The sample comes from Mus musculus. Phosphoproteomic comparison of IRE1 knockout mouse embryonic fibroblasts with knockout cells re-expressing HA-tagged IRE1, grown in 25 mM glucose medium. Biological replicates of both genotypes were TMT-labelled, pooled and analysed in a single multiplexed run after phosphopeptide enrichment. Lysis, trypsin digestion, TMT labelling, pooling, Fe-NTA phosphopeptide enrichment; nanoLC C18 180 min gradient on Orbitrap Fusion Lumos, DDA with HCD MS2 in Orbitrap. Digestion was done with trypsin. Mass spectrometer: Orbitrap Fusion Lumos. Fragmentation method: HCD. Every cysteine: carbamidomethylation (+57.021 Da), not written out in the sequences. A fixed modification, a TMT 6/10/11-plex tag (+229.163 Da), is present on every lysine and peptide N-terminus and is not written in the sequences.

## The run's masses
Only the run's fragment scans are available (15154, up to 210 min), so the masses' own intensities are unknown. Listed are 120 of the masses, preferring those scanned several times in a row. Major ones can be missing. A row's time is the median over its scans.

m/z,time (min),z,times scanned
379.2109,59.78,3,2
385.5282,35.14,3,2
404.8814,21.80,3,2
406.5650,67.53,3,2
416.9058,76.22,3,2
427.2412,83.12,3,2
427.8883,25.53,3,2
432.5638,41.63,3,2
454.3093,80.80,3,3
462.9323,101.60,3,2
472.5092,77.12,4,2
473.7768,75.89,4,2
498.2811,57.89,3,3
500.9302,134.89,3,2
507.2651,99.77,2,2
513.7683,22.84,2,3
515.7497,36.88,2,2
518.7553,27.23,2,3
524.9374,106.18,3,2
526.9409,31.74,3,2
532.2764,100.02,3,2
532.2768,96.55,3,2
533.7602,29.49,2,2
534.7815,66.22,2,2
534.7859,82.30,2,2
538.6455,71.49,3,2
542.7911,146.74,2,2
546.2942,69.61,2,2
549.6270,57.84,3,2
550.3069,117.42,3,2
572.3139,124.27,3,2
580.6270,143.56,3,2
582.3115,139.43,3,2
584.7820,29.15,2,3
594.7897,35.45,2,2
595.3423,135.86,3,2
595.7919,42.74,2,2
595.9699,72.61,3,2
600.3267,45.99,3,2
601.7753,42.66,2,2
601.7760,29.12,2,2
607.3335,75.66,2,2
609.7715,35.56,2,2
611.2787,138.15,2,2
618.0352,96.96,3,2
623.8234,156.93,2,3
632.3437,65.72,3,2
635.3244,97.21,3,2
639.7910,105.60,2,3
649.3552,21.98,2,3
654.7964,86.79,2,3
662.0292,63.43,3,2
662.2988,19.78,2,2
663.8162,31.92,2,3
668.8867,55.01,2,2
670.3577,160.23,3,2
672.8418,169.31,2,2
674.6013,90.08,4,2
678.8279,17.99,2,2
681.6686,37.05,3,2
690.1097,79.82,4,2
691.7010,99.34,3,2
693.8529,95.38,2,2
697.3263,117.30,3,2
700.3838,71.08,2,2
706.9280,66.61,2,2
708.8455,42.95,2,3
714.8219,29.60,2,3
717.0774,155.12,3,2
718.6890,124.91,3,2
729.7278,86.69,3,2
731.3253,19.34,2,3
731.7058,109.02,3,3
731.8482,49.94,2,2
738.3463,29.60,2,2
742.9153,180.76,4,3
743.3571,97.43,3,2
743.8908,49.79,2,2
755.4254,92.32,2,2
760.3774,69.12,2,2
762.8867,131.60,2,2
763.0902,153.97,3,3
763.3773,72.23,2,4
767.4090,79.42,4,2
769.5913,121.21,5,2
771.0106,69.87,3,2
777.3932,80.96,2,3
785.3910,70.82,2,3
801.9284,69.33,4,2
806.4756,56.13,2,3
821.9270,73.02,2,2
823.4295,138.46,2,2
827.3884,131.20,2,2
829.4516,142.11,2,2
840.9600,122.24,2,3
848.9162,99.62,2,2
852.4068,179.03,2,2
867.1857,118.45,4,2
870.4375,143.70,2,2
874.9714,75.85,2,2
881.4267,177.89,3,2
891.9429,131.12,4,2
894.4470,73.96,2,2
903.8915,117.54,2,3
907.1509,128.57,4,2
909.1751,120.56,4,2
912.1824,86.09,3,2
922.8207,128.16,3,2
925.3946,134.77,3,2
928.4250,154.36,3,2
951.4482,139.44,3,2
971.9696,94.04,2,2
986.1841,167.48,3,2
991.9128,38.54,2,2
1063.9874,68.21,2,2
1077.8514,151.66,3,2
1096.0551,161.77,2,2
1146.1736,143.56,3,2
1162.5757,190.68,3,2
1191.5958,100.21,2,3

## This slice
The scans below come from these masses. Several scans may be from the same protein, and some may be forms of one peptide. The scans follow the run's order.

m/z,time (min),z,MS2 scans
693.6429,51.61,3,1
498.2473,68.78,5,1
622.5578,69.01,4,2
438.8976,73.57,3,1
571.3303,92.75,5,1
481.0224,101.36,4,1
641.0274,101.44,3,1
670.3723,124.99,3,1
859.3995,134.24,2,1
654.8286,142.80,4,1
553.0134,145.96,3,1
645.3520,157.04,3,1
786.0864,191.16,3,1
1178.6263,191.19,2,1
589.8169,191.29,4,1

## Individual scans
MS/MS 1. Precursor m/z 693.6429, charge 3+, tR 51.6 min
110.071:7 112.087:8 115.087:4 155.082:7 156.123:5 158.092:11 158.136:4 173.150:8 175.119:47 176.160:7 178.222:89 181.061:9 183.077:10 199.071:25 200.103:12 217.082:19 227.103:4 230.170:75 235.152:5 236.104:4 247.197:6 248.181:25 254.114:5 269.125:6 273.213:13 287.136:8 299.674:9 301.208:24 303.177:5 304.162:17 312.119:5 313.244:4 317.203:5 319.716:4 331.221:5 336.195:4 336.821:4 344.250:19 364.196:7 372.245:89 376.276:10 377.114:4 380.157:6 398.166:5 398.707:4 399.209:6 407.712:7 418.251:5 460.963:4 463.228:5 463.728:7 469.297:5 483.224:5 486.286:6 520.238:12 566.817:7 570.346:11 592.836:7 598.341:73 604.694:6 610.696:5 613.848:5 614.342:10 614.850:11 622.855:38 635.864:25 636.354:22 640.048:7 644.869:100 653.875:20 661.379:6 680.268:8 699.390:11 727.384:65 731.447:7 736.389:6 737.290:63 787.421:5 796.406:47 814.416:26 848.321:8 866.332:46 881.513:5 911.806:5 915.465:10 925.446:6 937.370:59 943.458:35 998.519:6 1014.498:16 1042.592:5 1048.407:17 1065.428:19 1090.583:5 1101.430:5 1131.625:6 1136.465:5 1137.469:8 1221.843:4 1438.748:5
Annotation: [(175.119, "y1+"), (304.162, "y2+"), (520.238, "y4+"), (680.268, "y5+"), (737.290, "y6+"), (866.332, "y7+"), (937.370, "y8+"), (1065.428, "y9+"), (1136.465, "y10+"), (301.208, "b1+"), (372.245, "b2+"), (469.297, "b3+"), (598.341, "b4+"), (727.384, "b5+"), (814.416, "b6+"), (943.458, "b7+"), (1014.498, "b8+"), (158.092, "y1-NH3+"), (287.136, "y2-NH3+"), (848.321, "y7-H2O+"), (1048.407, "y9-NH3+"), (796.406, "b6-H2O+"), (925.446, "b7-H2O+"), (273.213, "a1+"), (344.250, "a2+"), (570.346, "a4+"), (699.390, "a5+"), (915.465, "a7+"), (199.071, "internal ES-H2O"), (200.103, "internal AQ"), (217.082, "internal ES"), (227.103, "internal PE"), (377.114, "internal CSE"), (112.087, "imm R-NH3"), (230.170, "whole tag")]
Peptide: AAPEESEAQAEGCSEER - almost certain, 99%
Protein: H/ACA ribonucleoprotein complex subunit 2 (Nhp2, Q9CRB2)

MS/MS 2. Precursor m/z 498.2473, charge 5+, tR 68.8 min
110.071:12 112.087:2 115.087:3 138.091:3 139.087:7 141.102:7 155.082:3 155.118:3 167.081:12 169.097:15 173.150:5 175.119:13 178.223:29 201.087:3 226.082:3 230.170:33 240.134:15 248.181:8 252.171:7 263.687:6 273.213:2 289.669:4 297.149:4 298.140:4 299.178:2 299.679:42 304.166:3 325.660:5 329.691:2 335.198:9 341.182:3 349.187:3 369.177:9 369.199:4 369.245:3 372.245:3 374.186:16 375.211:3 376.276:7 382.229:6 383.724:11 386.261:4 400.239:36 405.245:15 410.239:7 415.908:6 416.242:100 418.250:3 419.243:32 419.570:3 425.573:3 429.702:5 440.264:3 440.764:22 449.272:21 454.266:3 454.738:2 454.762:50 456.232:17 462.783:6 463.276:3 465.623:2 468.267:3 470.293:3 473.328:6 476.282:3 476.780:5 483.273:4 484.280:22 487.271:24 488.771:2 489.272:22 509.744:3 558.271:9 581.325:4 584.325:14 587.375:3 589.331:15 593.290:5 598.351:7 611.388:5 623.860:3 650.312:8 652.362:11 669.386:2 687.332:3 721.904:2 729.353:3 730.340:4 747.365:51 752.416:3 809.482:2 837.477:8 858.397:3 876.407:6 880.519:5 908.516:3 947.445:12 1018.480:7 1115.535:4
Annotation: [(175.119, "y1+"), (369.199, "y3+"), (456.232, "y4+"), (593.290, "y5+"), (297.149, "y5++"), (650.312, "y6+"), (325.660, "y6++"), (747.365, "y7+"), (374.186, "y7++"), (876.407, "y8+"), (947.445, "y9+"), (1018.480, "y10+"), (509.744, "y10++"), (1115.535, "y11+"), (558.271, "y11++"), (598.351, "b3+"), (299.679, "b3++"), (669.386, "b4+"), (335.198, "b4++"), (383.724, "b5++"), (837.477, "b6+"), (419.243, "b6++"), (908.516, "b7+"), (454.762, "b7++"), (729.353, "y7-H2O+"), (730.340, "y7-NH3+"), (858.397, "y8-H2O+"), (429.702, "y8-H2O++"), (581.325, "b3-NH3+"), (652.362, "b4-NH3+"), (375.211, "b5-NH3++"), (410.239, "b6-H2O++"), (489.272, "b8-H3PO4++"), (589.331, "b10-H3PO4++"), (721.904, "b13-H3PO4++"), (809.482, "a6+"), (880.519, "a7+"), (141.102, "internal AP-CO"), (155.082, "internal PG"), (169.097, "internal AP"), (201.087, "internal AE"), (240.134, "internal APA"), (298.140, "internal AEP"), (369.177, "internal PAAE"), (110.071, "imm H"), (112.087, "imm R-NH3"), (230.170, "whole tag")]
Peptide: RPDAPAAS(ph)LSPPAAEPGHSGHR - highly likely, 85%; or RPDAPAASLS(ph)PPAAEPGHSGHR - less likely, 10%
Protein: Smad nuclear-interacting protein 1 (Snip1, Q8BIZ6)

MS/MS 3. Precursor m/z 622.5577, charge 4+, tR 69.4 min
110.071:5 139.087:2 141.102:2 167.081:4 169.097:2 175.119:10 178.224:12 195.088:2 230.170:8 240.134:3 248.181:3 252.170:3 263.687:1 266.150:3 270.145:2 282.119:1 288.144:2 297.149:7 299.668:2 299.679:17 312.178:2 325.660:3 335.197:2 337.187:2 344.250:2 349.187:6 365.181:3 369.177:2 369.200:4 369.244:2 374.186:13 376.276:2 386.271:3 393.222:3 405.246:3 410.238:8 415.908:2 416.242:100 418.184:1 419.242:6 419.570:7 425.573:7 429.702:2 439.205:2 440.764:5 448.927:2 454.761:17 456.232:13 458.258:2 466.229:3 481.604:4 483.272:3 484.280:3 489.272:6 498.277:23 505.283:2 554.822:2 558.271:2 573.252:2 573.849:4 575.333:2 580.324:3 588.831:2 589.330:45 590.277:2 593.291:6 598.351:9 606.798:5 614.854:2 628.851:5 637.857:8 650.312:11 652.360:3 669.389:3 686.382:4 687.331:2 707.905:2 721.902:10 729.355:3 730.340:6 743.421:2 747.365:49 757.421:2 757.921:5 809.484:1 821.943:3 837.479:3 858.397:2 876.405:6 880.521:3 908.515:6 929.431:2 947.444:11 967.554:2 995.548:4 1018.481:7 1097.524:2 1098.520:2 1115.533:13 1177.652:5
The same neutral mass as scan 2, at another charge. A modification may sit on another residue here, which would move the fragments between the two sites. Shared peaks include scan 2's y6++, y7+, y7++, y8+, y9+, y10+, y11+ and y11++.
Annotation: [(175.119, "y1+"), (312.178, "y2+"), (369.200, "y3+"), (456.232, "y4+"), (593.291, "y5+"), (297.149, "y5++"), (650.312, "y6+"), (325.660, "y6++"), (747.365, "y7+"), (374.186, "y7++"), (876.405, "y8+"), (947.444, "y9+"), (1018.481, "y10+"), (1115.533, "y11+"), (558.271, "y11++"), (606.798, "y12++"), (386.271, "b1+"), (598.351, "b3+"), (299.679, "b3++"), (669.389, "b4+"), (335.197, "b4++"), (837.479, "b6+"), (419.242, "b6++"), (908.515, "b7+"), (454.761, "b7++"), (995.548, "b8+"), (498.277, "b8++"), (554.822, "b9++"), (439.205, "y4-NH3+"), (288.144, "y5-H2O++"), (729.355, "y7-H2O+"), (730.340, "y7-NH3+"), (365.181, "y7-H2O++"), (858.397, "y8-H2O+"), (429.702, "y8-H2O++"), (929.431, "y9-H2O+"), (1097.524, "y11-H2O+"), (652.360, "b4-NH3+"), (410.238, "b6-H2O++"), (489.272, "b8-H2O++"), (1177.652, "b10-H3PO4+"), (589.330, "b10-H3PO4++"), (637.857, "b11-H3PO4++"), (686.382, "b12-H3PO4++"), (721.902, "b13-H3PO4++"), (757.421, "b14-H3PO4++"), (821.943, "b15-H3PO4++"), (809.484, "a6+"), (880.521, "a7+"), (967.554, "a8+"), (141.102, "internal AP-CO"), (169.097, "internal AP"), (195.088, "internal GH"), (240.134, "internal APA"), (266.150, "internal PPA"), (282.119, "internal GHS"), (337.187, "internal PPAA"), (369.177, "internal PAAE"), (466.229, "internal PPAAE"), (573.252, "internal PGHSGH"), (110.071, "imm H"), (230.170, "whole tag"), (1098.520, "y11-H2O+ M+1")]
Peptide: RPDAPAASLS(ph)PPAAEPGHSGHR - almost certain, 99%
Protein: Smad nuclear-interacting protein 1 (Snip1, Q8BIZ6)

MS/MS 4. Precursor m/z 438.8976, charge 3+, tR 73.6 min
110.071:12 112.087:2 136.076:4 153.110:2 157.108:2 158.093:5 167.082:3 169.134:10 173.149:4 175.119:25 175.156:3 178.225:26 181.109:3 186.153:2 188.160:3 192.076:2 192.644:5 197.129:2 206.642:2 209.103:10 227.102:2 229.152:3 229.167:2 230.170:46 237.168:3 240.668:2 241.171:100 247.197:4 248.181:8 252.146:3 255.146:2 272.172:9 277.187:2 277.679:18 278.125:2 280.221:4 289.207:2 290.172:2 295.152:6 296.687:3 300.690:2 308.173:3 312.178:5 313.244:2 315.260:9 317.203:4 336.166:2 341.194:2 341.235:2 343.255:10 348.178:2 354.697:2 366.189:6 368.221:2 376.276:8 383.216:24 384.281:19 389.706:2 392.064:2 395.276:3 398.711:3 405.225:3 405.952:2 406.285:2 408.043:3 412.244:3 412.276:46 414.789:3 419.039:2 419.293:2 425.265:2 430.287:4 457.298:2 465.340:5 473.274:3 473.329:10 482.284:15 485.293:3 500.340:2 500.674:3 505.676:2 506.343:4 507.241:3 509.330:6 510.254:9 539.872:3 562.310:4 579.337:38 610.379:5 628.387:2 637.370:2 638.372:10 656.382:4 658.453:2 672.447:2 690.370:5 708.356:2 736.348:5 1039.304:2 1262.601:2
Annotation: [(175.119, "y1+"), (312.178, "y2+"), (383.216, "y3+"), (482.284, "y4+"), (579.337, "y5+"), (290.172, "y5++"), (354.697, "y6++"), (343.255, "b1+"), (510.254, "b2+"), (736.348, "b4+"), (157.108, "y1-H2O+"), (158.093, "y1-NH3+"), (295.152, "y2-NH3+"), (366.189, "y3-NH3+"), (562.310, "y5-NH3+"), (690.370, "y6-H2O+"), (412.276, "b2-H3PO4+"), (509.330, "b3-H3PO4+"), (638.372, "b4-H3PO4+"), (315.260, "a1+"), (708.356, "a4+"), (308.173, "internal VAH"), (405.225, "internal PVAH"), (110.071, "imm H"), (112.087, "imm R-NH3"), (230.170, "whole tag")]
Peptide: LS(ph)PEPVAHR - almost certain, 99%
Protein: Smad nuclear-interacting protein 1 (Snip1, Q8BIZ6)

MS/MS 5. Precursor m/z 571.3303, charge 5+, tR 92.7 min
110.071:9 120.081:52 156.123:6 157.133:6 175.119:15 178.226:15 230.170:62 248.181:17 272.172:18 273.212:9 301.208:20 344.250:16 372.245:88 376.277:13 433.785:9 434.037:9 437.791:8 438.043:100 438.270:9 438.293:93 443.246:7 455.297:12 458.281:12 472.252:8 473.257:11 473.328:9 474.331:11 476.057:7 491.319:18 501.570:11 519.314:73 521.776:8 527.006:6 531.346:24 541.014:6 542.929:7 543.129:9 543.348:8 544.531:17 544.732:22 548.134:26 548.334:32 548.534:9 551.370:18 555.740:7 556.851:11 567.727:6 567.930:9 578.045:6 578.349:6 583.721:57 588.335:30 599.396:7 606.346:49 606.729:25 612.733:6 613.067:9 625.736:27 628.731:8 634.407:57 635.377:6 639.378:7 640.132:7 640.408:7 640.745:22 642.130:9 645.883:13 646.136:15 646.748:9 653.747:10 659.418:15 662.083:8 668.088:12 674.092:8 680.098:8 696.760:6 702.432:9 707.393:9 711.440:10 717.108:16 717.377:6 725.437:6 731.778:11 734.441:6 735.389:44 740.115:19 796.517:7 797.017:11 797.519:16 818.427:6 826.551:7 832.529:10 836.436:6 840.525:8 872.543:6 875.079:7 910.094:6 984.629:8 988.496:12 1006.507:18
Annotation: [(175.119, "y1+"), (272.172, "y2+"), (840.525, "y5+"), (599.396, "y6++"), (826.551, "y8++"), (551.370, "y8+++"), (875.079, "y9++"), (583.721, "y9+++"), (301.208, "b1+"), (372.245, "b2+"), (519.314, "b3+"), (606.346, "b4+"), (735.389, "b5+"), (836.436, "b6+"), (588.335, "b4-H2O+"), (717.377, "b5-H2O+"), (818.427, "b6-H2O+"), (1006.507, "b8-H3PO4+"), (273.212, "a1+"), (344.250, "a2+"), (491.319, "a3+"), (578.349, "a4+"), (707.393, "a5+"), (567.727, "prec-H2O^5"), (567.930, "prec-NH3^5"), (120.081, "imm F"), (230.170, "whole tag")]
Peptide: AAFSETTS(ph)PPKKPNKPR - highly likely, 85%; or AAFSETT(ph)SPPKKPNKPR - less likely, 10%
Protein: Origin recognition complex subunit 1 (Orc1, Q9Z1N2)

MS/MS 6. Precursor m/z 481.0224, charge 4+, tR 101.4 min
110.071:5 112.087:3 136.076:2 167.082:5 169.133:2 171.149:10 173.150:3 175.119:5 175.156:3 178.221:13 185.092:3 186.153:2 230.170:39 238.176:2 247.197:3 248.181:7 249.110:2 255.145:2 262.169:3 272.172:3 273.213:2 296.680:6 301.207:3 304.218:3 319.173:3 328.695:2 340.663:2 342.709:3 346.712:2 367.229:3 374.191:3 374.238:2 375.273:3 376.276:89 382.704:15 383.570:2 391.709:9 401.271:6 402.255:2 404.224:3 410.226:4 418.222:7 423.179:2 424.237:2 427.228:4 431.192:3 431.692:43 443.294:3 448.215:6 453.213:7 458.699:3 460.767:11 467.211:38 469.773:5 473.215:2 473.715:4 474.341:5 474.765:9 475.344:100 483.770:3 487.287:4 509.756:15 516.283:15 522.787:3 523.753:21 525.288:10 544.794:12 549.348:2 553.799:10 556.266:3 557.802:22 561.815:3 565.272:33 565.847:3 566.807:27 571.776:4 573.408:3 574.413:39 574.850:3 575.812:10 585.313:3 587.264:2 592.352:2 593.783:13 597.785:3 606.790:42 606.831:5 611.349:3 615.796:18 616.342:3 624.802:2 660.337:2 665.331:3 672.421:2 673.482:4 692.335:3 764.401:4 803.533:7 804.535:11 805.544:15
Annotation: [(376.276, "y1+"), (475.344, "y2+"), (238.176, "y2++"), (574.413, "y3+"), (673.482, "y4+"), (367.229, "b1+"), (262.169, "b2++"), (431.692, "b5++"), (467.211, "b6++"), (523.753, "b7++"), (624.802, "b9++"), (592.352, "b3-H3PO4+"), (296.680, "b3-H3PO4++"), (764.401, "b5-H3PO4+"), (382.704, "b5-H3PO4++"), (423.179, "b5-NH3++"), (418.222, "b6-H3PO4++"), (458.699, "b6-NH3++"), (474.765, "b7-H3PO4++"), (525.288, "b8-H3PO4++"), (565.272, "b8-H2O++"), (575.812, "b9-H3PO4++"), (615.796, "b9-H2O++"), (665.331, "b10-H2O++"), (110.071, "imm H"), (112.087, "imm R-NH3"), (230.170, "whole tag")]
Peptide: HRS(ph)GDALTTVVVK - almost certain, 99%
Protein: Smad nuclear-interacting protein 1 (Snip1, Q8BIZ6)

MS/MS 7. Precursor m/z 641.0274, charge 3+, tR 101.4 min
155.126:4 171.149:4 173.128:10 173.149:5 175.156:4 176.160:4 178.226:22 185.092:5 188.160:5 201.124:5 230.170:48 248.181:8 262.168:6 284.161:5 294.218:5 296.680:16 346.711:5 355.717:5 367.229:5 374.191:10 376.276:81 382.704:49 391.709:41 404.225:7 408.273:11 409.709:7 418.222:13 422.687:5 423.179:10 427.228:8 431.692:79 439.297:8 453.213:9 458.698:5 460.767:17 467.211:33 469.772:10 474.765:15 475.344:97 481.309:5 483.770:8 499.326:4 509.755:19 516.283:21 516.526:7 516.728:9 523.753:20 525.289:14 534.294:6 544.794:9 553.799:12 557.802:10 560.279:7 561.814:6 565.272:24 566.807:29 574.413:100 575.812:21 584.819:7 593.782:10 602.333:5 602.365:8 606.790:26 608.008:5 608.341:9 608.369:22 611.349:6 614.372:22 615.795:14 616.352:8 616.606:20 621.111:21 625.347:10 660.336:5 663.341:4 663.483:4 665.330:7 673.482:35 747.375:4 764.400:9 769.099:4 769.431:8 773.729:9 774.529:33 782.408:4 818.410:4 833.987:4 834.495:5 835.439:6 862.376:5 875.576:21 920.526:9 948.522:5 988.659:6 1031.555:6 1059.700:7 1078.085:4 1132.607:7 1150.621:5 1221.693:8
Same neutral mass as scan 6, at another charge and at about the same time. Shared peaks include scan 6's b2++, b5++, b6++, b7++, y1+, y2+, y3+ and y4+.
Annotation: [(376.276, "y1+"), (475.344, "y2+"), (574.413, "y3+"), (673.482, "y4+"), (774.529, "y5+"), (875.576, "y6+"), (988.659, "y7+"), (1059.700, "y8+"), (367.229, "b1+"), (262.168, "b2++"), (862.376, "b5+"), (431.692, "b5++"), (467.211, "b6++"), (523.753, "b7++"), (296.680, "b3-H3PO4++"), (764.400, "b5-H3PO4+"), (382.704, "b5-H3PO4++"), (422.687, "b5-H2O++"), (423.179, "b5-NH3++"), (835.439, "b6-H3PO4+"), (418.222, "b6-H3PO4++"), (458.698, "b6-NH3++"), (948.522, "b7-H3PO4+"), (474.765, "b7-H3PO4++"), (525.289, "b8-H3PO4++"), (565.272, "b8-H2O++"), (1150.621, "b9-H3PO4+"), (575.812, "b9-H3PO4++"), (615.795, "b9-H2O++"), (625.347, "b10-H3PO4++"), (665.330, "b10-H2O++"), (608.369, "prec-H3PO4+++"), (173.128, "internal TV-CO"), (201.124, "internal TV"), (230.170, "whole tag")]
Peptide: HRS(ph)GDALTTVVVK - almost certain, 99%
Protein: Smad nuclear-interacting protein 1 (Snip1, Q8BIZ6)

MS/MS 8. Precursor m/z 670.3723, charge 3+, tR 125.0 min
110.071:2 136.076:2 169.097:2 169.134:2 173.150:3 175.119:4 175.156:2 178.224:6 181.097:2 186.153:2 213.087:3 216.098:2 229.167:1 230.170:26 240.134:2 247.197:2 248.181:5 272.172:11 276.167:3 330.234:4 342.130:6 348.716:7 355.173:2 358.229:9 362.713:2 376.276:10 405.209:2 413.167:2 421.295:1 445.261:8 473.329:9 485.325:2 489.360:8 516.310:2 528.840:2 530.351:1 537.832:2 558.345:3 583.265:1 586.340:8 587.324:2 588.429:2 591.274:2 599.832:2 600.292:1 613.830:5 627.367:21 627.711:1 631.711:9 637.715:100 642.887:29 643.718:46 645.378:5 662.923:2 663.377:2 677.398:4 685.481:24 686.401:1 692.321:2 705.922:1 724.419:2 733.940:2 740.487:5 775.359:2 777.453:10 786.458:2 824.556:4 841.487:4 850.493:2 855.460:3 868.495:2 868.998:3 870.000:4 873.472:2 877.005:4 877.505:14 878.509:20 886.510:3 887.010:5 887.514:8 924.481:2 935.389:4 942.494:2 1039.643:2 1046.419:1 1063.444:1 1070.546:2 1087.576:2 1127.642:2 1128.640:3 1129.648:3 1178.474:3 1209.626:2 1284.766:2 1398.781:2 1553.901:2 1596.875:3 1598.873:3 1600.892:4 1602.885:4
Annotation: [(376.276, "y1+"), (489.360, "y2+"), (588.429, "y3+"), (685.481, "y4+"), (421.295, "y5++"), (485.325, "y6++"), (528.840, "y7++"), (1284.766, "y9+"), (642.887, "y9++"), (358.229, "b1+"), (445.261, "b2+"), (558.345, "b3+"), (824.556, "y5-NH3+"), (1039.643, "y7-NH3+"), (677.398, "y10-H3PO4++"), (733.940, "y11-H3PO4++"), (1553.901, "y12-H3PO4+"), (777.453, "y12-H3PO4++"), (627.367, "b4-H3PO4+"), (724.419, "b5-H3PO4+"), (855.460, "b6-H3PO4+"), (942.494, "b7-H3PO4+"), (1070.546, "b8-H3PO4+"), (613.830, "b9-H3PO4++"), (330.234, "a1+"), (530.351, "a3+"), (637.715, "prec-H3PO4+++"), (216.098, "internal SQ"), (600.292, "internal PMSQR"), (230.170, "whole tag")]
Peptide: QSLS(ph)PMSQRPVLK - almost certain, 99%
Protein: Protein diaphanous homolog 3 (Diaph3, Q9Z207)

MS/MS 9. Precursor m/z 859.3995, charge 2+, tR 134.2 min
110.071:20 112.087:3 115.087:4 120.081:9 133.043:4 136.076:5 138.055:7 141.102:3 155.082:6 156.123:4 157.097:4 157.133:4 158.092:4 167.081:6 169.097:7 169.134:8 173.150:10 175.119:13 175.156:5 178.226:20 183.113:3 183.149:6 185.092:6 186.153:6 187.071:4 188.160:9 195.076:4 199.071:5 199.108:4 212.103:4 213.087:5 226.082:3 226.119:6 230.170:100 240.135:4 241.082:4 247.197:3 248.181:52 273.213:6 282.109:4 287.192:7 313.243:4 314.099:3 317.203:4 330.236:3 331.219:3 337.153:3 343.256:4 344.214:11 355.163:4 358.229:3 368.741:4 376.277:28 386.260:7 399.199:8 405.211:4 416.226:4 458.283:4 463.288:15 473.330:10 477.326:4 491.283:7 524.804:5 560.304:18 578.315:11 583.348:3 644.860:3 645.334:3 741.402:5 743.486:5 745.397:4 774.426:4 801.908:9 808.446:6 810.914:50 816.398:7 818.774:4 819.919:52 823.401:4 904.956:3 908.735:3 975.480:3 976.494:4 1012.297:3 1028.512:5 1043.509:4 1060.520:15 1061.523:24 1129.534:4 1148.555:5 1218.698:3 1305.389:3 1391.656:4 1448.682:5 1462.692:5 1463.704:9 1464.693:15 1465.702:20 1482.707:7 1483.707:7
Annotation: [(175.119, "y1+"), (416.226, "y4+"), (645.334, "y6+"), (816.398, "y8+"), (1060.520, "y10+"), (287.192, "b1+"), (344.214, "b2+"), (491.283, "b3+"), (158.092, "y1-NH3+"), (399.199, "y4-NH3+"), (1129.534, "y11-H3PO4+"), (560.304, "b4-H3PO4+"), (463.288, "a3+"), (112.087, "imm R-NH3"), (120.081, "imm F"), (230.170, "whole tag")]
Peptide: GGFS(ph)PFGNTQGPSR - almost certain, 99%
Protein: Rab3 GTPase-activating protein non-catalytic subunit (Rab3gap2, Q8BMG7)

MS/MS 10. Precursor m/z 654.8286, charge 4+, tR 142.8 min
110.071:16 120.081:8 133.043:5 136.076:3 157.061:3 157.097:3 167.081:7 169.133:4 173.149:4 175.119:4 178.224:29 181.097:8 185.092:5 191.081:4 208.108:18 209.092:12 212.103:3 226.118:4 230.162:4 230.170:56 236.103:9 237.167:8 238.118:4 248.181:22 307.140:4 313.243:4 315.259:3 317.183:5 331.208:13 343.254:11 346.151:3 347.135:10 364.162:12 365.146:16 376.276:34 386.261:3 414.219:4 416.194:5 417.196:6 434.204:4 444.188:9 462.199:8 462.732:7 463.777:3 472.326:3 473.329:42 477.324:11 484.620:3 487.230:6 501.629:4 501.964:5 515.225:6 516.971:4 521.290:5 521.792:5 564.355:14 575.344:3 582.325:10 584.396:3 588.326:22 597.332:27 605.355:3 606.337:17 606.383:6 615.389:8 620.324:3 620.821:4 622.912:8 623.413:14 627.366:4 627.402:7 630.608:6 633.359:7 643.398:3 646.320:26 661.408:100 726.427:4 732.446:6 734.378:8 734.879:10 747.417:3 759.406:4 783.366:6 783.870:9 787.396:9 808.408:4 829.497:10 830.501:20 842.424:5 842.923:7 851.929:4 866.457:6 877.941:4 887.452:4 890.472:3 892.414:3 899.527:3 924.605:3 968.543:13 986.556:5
Annotation: [(376.276, "y1+"), (473.329, "y2+"), (237.167, "y2++"), (633.359, "y3+"), (317.183, "y3++"), (463.777, "b4++"), (521.290, "b5++"), (783.366, "b9++"), (620.324, "b7-H3PO4++"), (734.378, "b9-H3PO4++"), (110.071, "imm H"), (120.081, "imm F"), (133.043, "imm C(cam)"), (230.170, "whole tag"), (521.792, "b5++ M+1"), (620.821, "b7-H3PO4++ M+1"), (734.879, "b9-H3PO4++ M+1"), (783.870, "b9++ M+1")]
Peptide: SHKDDS(ph)ELDFSALCPK - highly likely, 90%
Protein: Reticulophagy regulator 1 (Retreg1, Q8VE91)

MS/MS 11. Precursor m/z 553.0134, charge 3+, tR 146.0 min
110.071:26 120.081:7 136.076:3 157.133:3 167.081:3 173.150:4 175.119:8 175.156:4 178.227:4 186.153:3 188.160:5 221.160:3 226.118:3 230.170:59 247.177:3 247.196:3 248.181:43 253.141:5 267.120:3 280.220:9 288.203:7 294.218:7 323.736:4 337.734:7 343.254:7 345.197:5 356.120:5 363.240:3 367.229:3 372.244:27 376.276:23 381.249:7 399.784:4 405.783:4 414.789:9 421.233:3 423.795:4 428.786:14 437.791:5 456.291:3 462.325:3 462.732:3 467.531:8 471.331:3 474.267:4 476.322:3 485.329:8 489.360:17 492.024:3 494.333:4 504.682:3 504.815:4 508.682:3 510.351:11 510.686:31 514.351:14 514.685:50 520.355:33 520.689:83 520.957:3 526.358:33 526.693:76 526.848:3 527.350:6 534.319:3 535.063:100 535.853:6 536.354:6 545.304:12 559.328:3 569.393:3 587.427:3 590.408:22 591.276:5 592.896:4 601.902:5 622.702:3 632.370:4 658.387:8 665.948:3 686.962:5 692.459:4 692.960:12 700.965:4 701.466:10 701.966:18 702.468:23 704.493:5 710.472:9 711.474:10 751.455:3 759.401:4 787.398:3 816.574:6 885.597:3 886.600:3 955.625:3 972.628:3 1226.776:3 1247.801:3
Annotation: [(376.276, "y1+"), (489.360, "y2+"), (590.408, "y3+"), (816.574, "y5+"), (587.427, "b1+"), (294.218, "b1++"), (337.734, "b2++"), (421.233, "b3++"), (534.319, "b5++"), (399.784, "y5-H2O++"), (885.597, "y6-H3PO4+"), (972.628, "y7-H3PO4+"), (372.244, "b3-H3PO4++"), (428.786, "b4-H3PO4++"), (485.329, "b5-H3PO4++"), (535.853, "b6-H3PO4++"), (520.355, "prec-H3PO4+++"), (230.170, "whole tag"), (536.354, "b6-H3PO4++ M+1")]
Peptide: KSS(ph)LLTLK - highly likely, 95%
Protein: Origin recognition complex subunit 1 (Orc1, Q9Z1N2)

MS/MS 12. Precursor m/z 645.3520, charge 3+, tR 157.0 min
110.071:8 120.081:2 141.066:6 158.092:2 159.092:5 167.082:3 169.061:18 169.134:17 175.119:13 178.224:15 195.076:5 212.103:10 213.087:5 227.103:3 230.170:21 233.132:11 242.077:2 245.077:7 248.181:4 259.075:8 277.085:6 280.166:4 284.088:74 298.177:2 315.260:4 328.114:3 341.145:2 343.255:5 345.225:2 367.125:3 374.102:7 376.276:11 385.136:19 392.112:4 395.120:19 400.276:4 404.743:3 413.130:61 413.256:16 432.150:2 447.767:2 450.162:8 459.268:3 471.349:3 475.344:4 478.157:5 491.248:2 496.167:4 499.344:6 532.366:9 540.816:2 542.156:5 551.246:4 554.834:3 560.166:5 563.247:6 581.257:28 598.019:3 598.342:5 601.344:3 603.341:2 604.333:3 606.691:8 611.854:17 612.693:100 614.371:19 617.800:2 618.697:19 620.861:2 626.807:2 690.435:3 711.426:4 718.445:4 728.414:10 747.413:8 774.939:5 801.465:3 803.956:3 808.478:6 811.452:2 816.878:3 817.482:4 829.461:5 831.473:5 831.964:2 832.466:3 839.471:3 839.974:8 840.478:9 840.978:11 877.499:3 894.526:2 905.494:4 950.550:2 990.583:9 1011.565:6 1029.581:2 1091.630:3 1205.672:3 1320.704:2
Annotation: [(175.119, "y1+"), (345.225, "y3+"), (459.268, "y4+"), (413.256, "y7++"), (343.255, "b1+"), (400.276, "b2+"), (499.344, "b3+"), (614.371, "b4+"), (728.414, "b5+"), (829.461, "b6+"), (158.092, "y1-NH3+"), (598.342, "y5-NH3+"), (711.426, "y6-NH3+"), (808.478, "y7-NH3+"), (404.743, "y7-NH3++"), (894.526, "y8-H3PO4+"), (447.767, "y8-H3PO4++"), (554.834, "y10-H3PO4++"), (611.854, "y11-H3PO4++"), (747.413, "y14-H3PO4++"), (811.452, "b6-H2O+"), (1011.565, "b8-H3PO4+"), (774.939, "b13-H3PO4++"), (831.473, "b14-H3PO4++"), (315.260, "a1+"), (471.349, "a3+"), (801.465, "a6+"), (612.693, "prec-H3PO4+++"), (230.170, "whole tag")]
Peptide: LGVDNTLS(ph)PIRNGLR - almost certain, 99%
Protein: Origin recognition complex subunit 1 (Orc1, Q9Z1N2)

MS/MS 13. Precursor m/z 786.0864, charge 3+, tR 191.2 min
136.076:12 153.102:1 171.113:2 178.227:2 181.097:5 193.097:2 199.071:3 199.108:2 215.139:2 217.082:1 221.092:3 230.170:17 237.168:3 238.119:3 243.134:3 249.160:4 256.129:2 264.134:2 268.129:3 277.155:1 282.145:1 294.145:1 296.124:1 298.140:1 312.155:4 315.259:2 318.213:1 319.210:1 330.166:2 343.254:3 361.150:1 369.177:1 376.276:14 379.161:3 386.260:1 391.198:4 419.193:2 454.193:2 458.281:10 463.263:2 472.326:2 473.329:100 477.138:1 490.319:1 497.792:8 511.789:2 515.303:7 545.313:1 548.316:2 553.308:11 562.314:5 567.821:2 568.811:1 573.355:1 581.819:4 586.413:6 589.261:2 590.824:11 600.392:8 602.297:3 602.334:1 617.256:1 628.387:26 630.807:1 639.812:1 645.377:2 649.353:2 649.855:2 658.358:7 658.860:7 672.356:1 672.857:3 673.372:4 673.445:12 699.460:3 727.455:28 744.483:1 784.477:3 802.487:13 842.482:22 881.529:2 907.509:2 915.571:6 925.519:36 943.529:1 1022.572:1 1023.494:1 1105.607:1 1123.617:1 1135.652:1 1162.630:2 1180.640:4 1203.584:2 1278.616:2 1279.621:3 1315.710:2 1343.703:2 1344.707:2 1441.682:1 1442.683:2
Annotation: [(376.276, "y1+"), (473.329, "y2+"), (237.168, "y2++"), (586.413, "y3+"), (673.445, "y4+"), (802.487, "y5+"), (915.571, "y6+"), (1135.652, "y8+"), (343.254, "b1+"), (458.281, "b2+"), (515.303, "b3+"), (628.387, "b4+"), (727.455, "b5+"), (842.482, "b6+"), (1023.494, "b7+"), (1278.616, "b10+"), (1441.682, "b11+"), (784.477, "y5-H2O+"), (925.519, "b7-H3PO4+"), (1022.572, "b8-H3PO4+"), (1123.617, "b9-H3PO4+"), (1203.584, "b9-H2O+"), (1180.640, "b10-H3PO4+"), (1343.703, "b11-H3PO4+"), (315.259, "a1+"), (600.392, "a4+"), (699.460, "a5+"), (171.113, "internal GL"), (181.097, "internal PT-H2O"), (193.097, "internal GY-CO"), (199.071, "internal ES-H2O"), (199.108, "internal PT"), (215.139, "internal IE-CO"), (217.082, "internal ES"), (221.092, "internal GY"), (238.119, "internal PTG-H2O"), (243.134, "internal IE"), (249.160, "internal YI-CO"), (256.129, "internal PTG"), (277.155, "internal YI"), (312.155, "internal IES-H2O"), (330.166, "internal IES"), (419.193, "internal PTGY"), (136.076, "imm Y"), (230.170, "whole tag"), (1279.621, "b10+ M+1"), (1344.707, "b11-H3PO4+ M+1"), (1442.683, "b11+ M+1")]
Peptide: LDGLVDT(ph)PTGYIESLPK - almost certain, 99%
Protein: Nucleosome assembly protein 1-like 1 (Nap1l1, P28656)

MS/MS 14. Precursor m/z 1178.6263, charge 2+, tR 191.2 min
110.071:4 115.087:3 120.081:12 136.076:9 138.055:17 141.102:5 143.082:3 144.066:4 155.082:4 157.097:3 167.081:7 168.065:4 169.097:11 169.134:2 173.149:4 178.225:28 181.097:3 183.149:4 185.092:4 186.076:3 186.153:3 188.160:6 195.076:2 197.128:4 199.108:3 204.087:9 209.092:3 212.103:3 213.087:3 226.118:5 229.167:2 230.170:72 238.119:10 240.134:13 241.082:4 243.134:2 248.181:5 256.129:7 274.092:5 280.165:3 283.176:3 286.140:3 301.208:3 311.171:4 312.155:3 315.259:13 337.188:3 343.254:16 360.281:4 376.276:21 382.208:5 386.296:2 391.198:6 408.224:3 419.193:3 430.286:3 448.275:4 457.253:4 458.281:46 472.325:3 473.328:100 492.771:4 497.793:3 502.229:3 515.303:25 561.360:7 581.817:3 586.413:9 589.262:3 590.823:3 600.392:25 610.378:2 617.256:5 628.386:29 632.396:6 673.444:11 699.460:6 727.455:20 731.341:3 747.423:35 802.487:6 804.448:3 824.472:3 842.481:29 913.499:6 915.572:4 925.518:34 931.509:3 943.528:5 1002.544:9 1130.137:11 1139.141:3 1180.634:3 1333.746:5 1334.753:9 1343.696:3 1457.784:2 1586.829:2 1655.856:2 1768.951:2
The same neutral mass as scan 13, at another charge and at about the same time. Shared peaks include scan 13's b5+, b6+, y1+, y2+, y3+, y4+, y5+ and y6+.
Annotation: [(376.276, "y1+"), (473.328, "y2+"), (586.413, "y3+"), (673.444, "y4+"), (802.487, "y5+"), (915.572, "y6+"), (1333.746, "y10+"), (343.254, "b1+"), (458.281, "b2+"), (515.303, "b3+"), (628.386, "b4+"), (727.455, "b5+"), (842.481, "b6+"), (610.378, "b4-H2O+"), (824.472, "b6-H2O+"), (925.518, "b7-H3PO4+"), (1180.634, "b10-H3PO4+"), (1343.696, "b11-H3PO4+"), (315.259, "a1+"), (430.286, "a2+"), (600.392, "a4+"), (699.460, "a5+"), (181.097, "internal PT-H2O"), (199.108, "internal PT"), (238.119, "internal PTG-H2O"), (243.134, "internal IE"), (256.129, "internal PTG"), (286.140, "internal DGL"), (419.193, "internal PTGY"), (136.076, "imm Y"), (230.170, "whole tag")]
Peptide: LDGLVDT(ph)PTGYIESLPK - highly likely, 90%; or LDGLVDTPT(ph)GYIESLPK - less likely, 10%
Protein: Nucleosome assembly protein 1-like 1 (Nap1l1, P28656)

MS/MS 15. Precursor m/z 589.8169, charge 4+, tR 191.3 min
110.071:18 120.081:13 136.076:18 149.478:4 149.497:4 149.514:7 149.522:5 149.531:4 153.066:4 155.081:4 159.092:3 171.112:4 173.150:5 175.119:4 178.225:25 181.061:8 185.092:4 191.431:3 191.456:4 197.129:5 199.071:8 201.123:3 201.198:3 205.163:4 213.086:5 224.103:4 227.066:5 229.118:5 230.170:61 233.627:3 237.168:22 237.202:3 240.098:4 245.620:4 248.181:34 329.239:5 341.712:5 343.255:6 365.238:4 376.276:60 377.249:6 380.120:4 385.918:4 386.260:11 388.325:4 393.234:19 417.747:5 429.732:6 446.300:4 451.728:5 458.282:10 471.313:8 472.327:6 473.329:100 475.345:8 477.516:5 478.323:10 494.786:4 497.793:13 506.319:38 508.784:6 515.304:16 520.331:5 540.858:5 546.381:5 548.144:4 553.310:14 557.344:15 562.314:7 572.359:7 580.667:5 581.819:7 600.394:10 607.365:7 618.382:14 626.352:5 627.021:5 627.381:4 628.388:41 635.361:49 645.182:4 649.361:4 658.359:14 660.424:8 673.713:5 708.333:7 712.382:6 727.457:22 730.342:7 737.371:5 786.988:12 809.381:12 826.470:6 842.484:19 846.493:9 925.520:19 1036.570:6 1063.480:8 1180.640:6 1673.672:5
Same neutral mass as scan 14, in a different charge state and at about the same time. The peaks in common include scan 14's b1+, b2+, b3+, b4+, b5+, b6+, y1+ and y2+.
Annotation: [(376.276, "y1+"), (473.329, "y2+"), (237.168, "y2++"), (343.255, "b1+"), (458.282, "b2+"), (515.304, "b3+"), (628.388, "b4+"), (727.457, "b5+"), (842.484, "b6+"), (393.234, "y5-NH3++"), (925.520, "b7-H3PO4+"), (1180.640, "b10-H3PO4+"), (600.394, "a4+"), (380.120, "internal T(ph)PT"), (136.076, "imm Y"), (230.170, "whole tag")]
Peptide: LDGLVDT(ph)PTGYIESLPK - highly likely, 85%; or LDGLVDTPTGYIES(ph)LPK - less likely, 5%; or LDGLVDTPT(ph)GYIESLPK - less likely, 5%
Protein: Nucleosome assembly protein 1-like 1 (Nap1l1, P28656)

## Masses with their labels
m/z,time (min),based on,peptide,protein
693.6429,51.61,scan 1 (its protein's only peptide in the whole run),AAPEESEAQAEGCSEER,Nhp2 (rests on one peptide)
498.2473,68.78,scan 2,RPDAPAAS(ph)LSPPAAEPGHSGHR (site uncertain),Snip1
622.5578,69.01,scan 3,RPDAPAASLS(ph)PPAAEPGHSGHR,Snip1
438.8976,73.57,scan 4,LS(ph)PEPVAHR,Snip1
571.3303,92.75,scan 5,AAFSETTS(ph)PPKKPNKPR (site uncertain),Orc1
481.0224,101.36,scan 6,HRS(ph)GDALTTVVVK,Snip1
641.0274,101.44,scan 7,HRS(ph)GDALTTVVVK,Snip1
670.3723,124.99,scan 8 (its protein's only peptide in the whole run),QSLS(ph)PMSQRPVLK,Diaph3 (rests on one peptide)
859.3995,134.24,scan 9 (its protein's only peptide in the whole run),GGFS(ph)PFGNTQGPSR,Rab3gap2 (rests on one peptide)
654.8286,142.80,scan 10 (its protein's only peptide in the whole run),SHKDDS(ph)ELDFSALCPK,Retreg1 (rests on one peptide)
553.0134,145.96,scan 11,KSS(ph)LLTLK,Orc1
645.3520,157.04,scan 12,LGVDNTLS(ph)PIRNGLR,Orc1
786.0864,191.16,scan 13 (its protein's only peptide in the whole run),LDGLVDT(ph)PTGYIESLPK,Nap1l1 (rests on one peptide)
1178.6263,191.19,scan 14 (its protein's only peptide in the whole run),LDGLVDT(ph)PTGYIESLPK (site uncertain),Nap1l1 (rests on one peptide)
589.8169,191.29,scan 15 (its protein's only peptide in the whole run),LDGLVDT(ph)PTGYIESLPK (site uncertain),Nap1l1 (rests on one peptide)

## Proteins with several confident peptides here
- Scans 2, 3, 4, 6 and 7: 3 peptides of Smad nuclear-interacting protein 1 (Snip1, Q8BIZ6). These scans cover residues 16-28 and 32-62 of its 383 residues.
- Scans 5, 11 and 12: 3 peptides of Origin recognition complex subunit 1 (Orc1, Q9Z1N2). These scans cover residues 269-285, 325-339 and 375-382 of its 840 residues.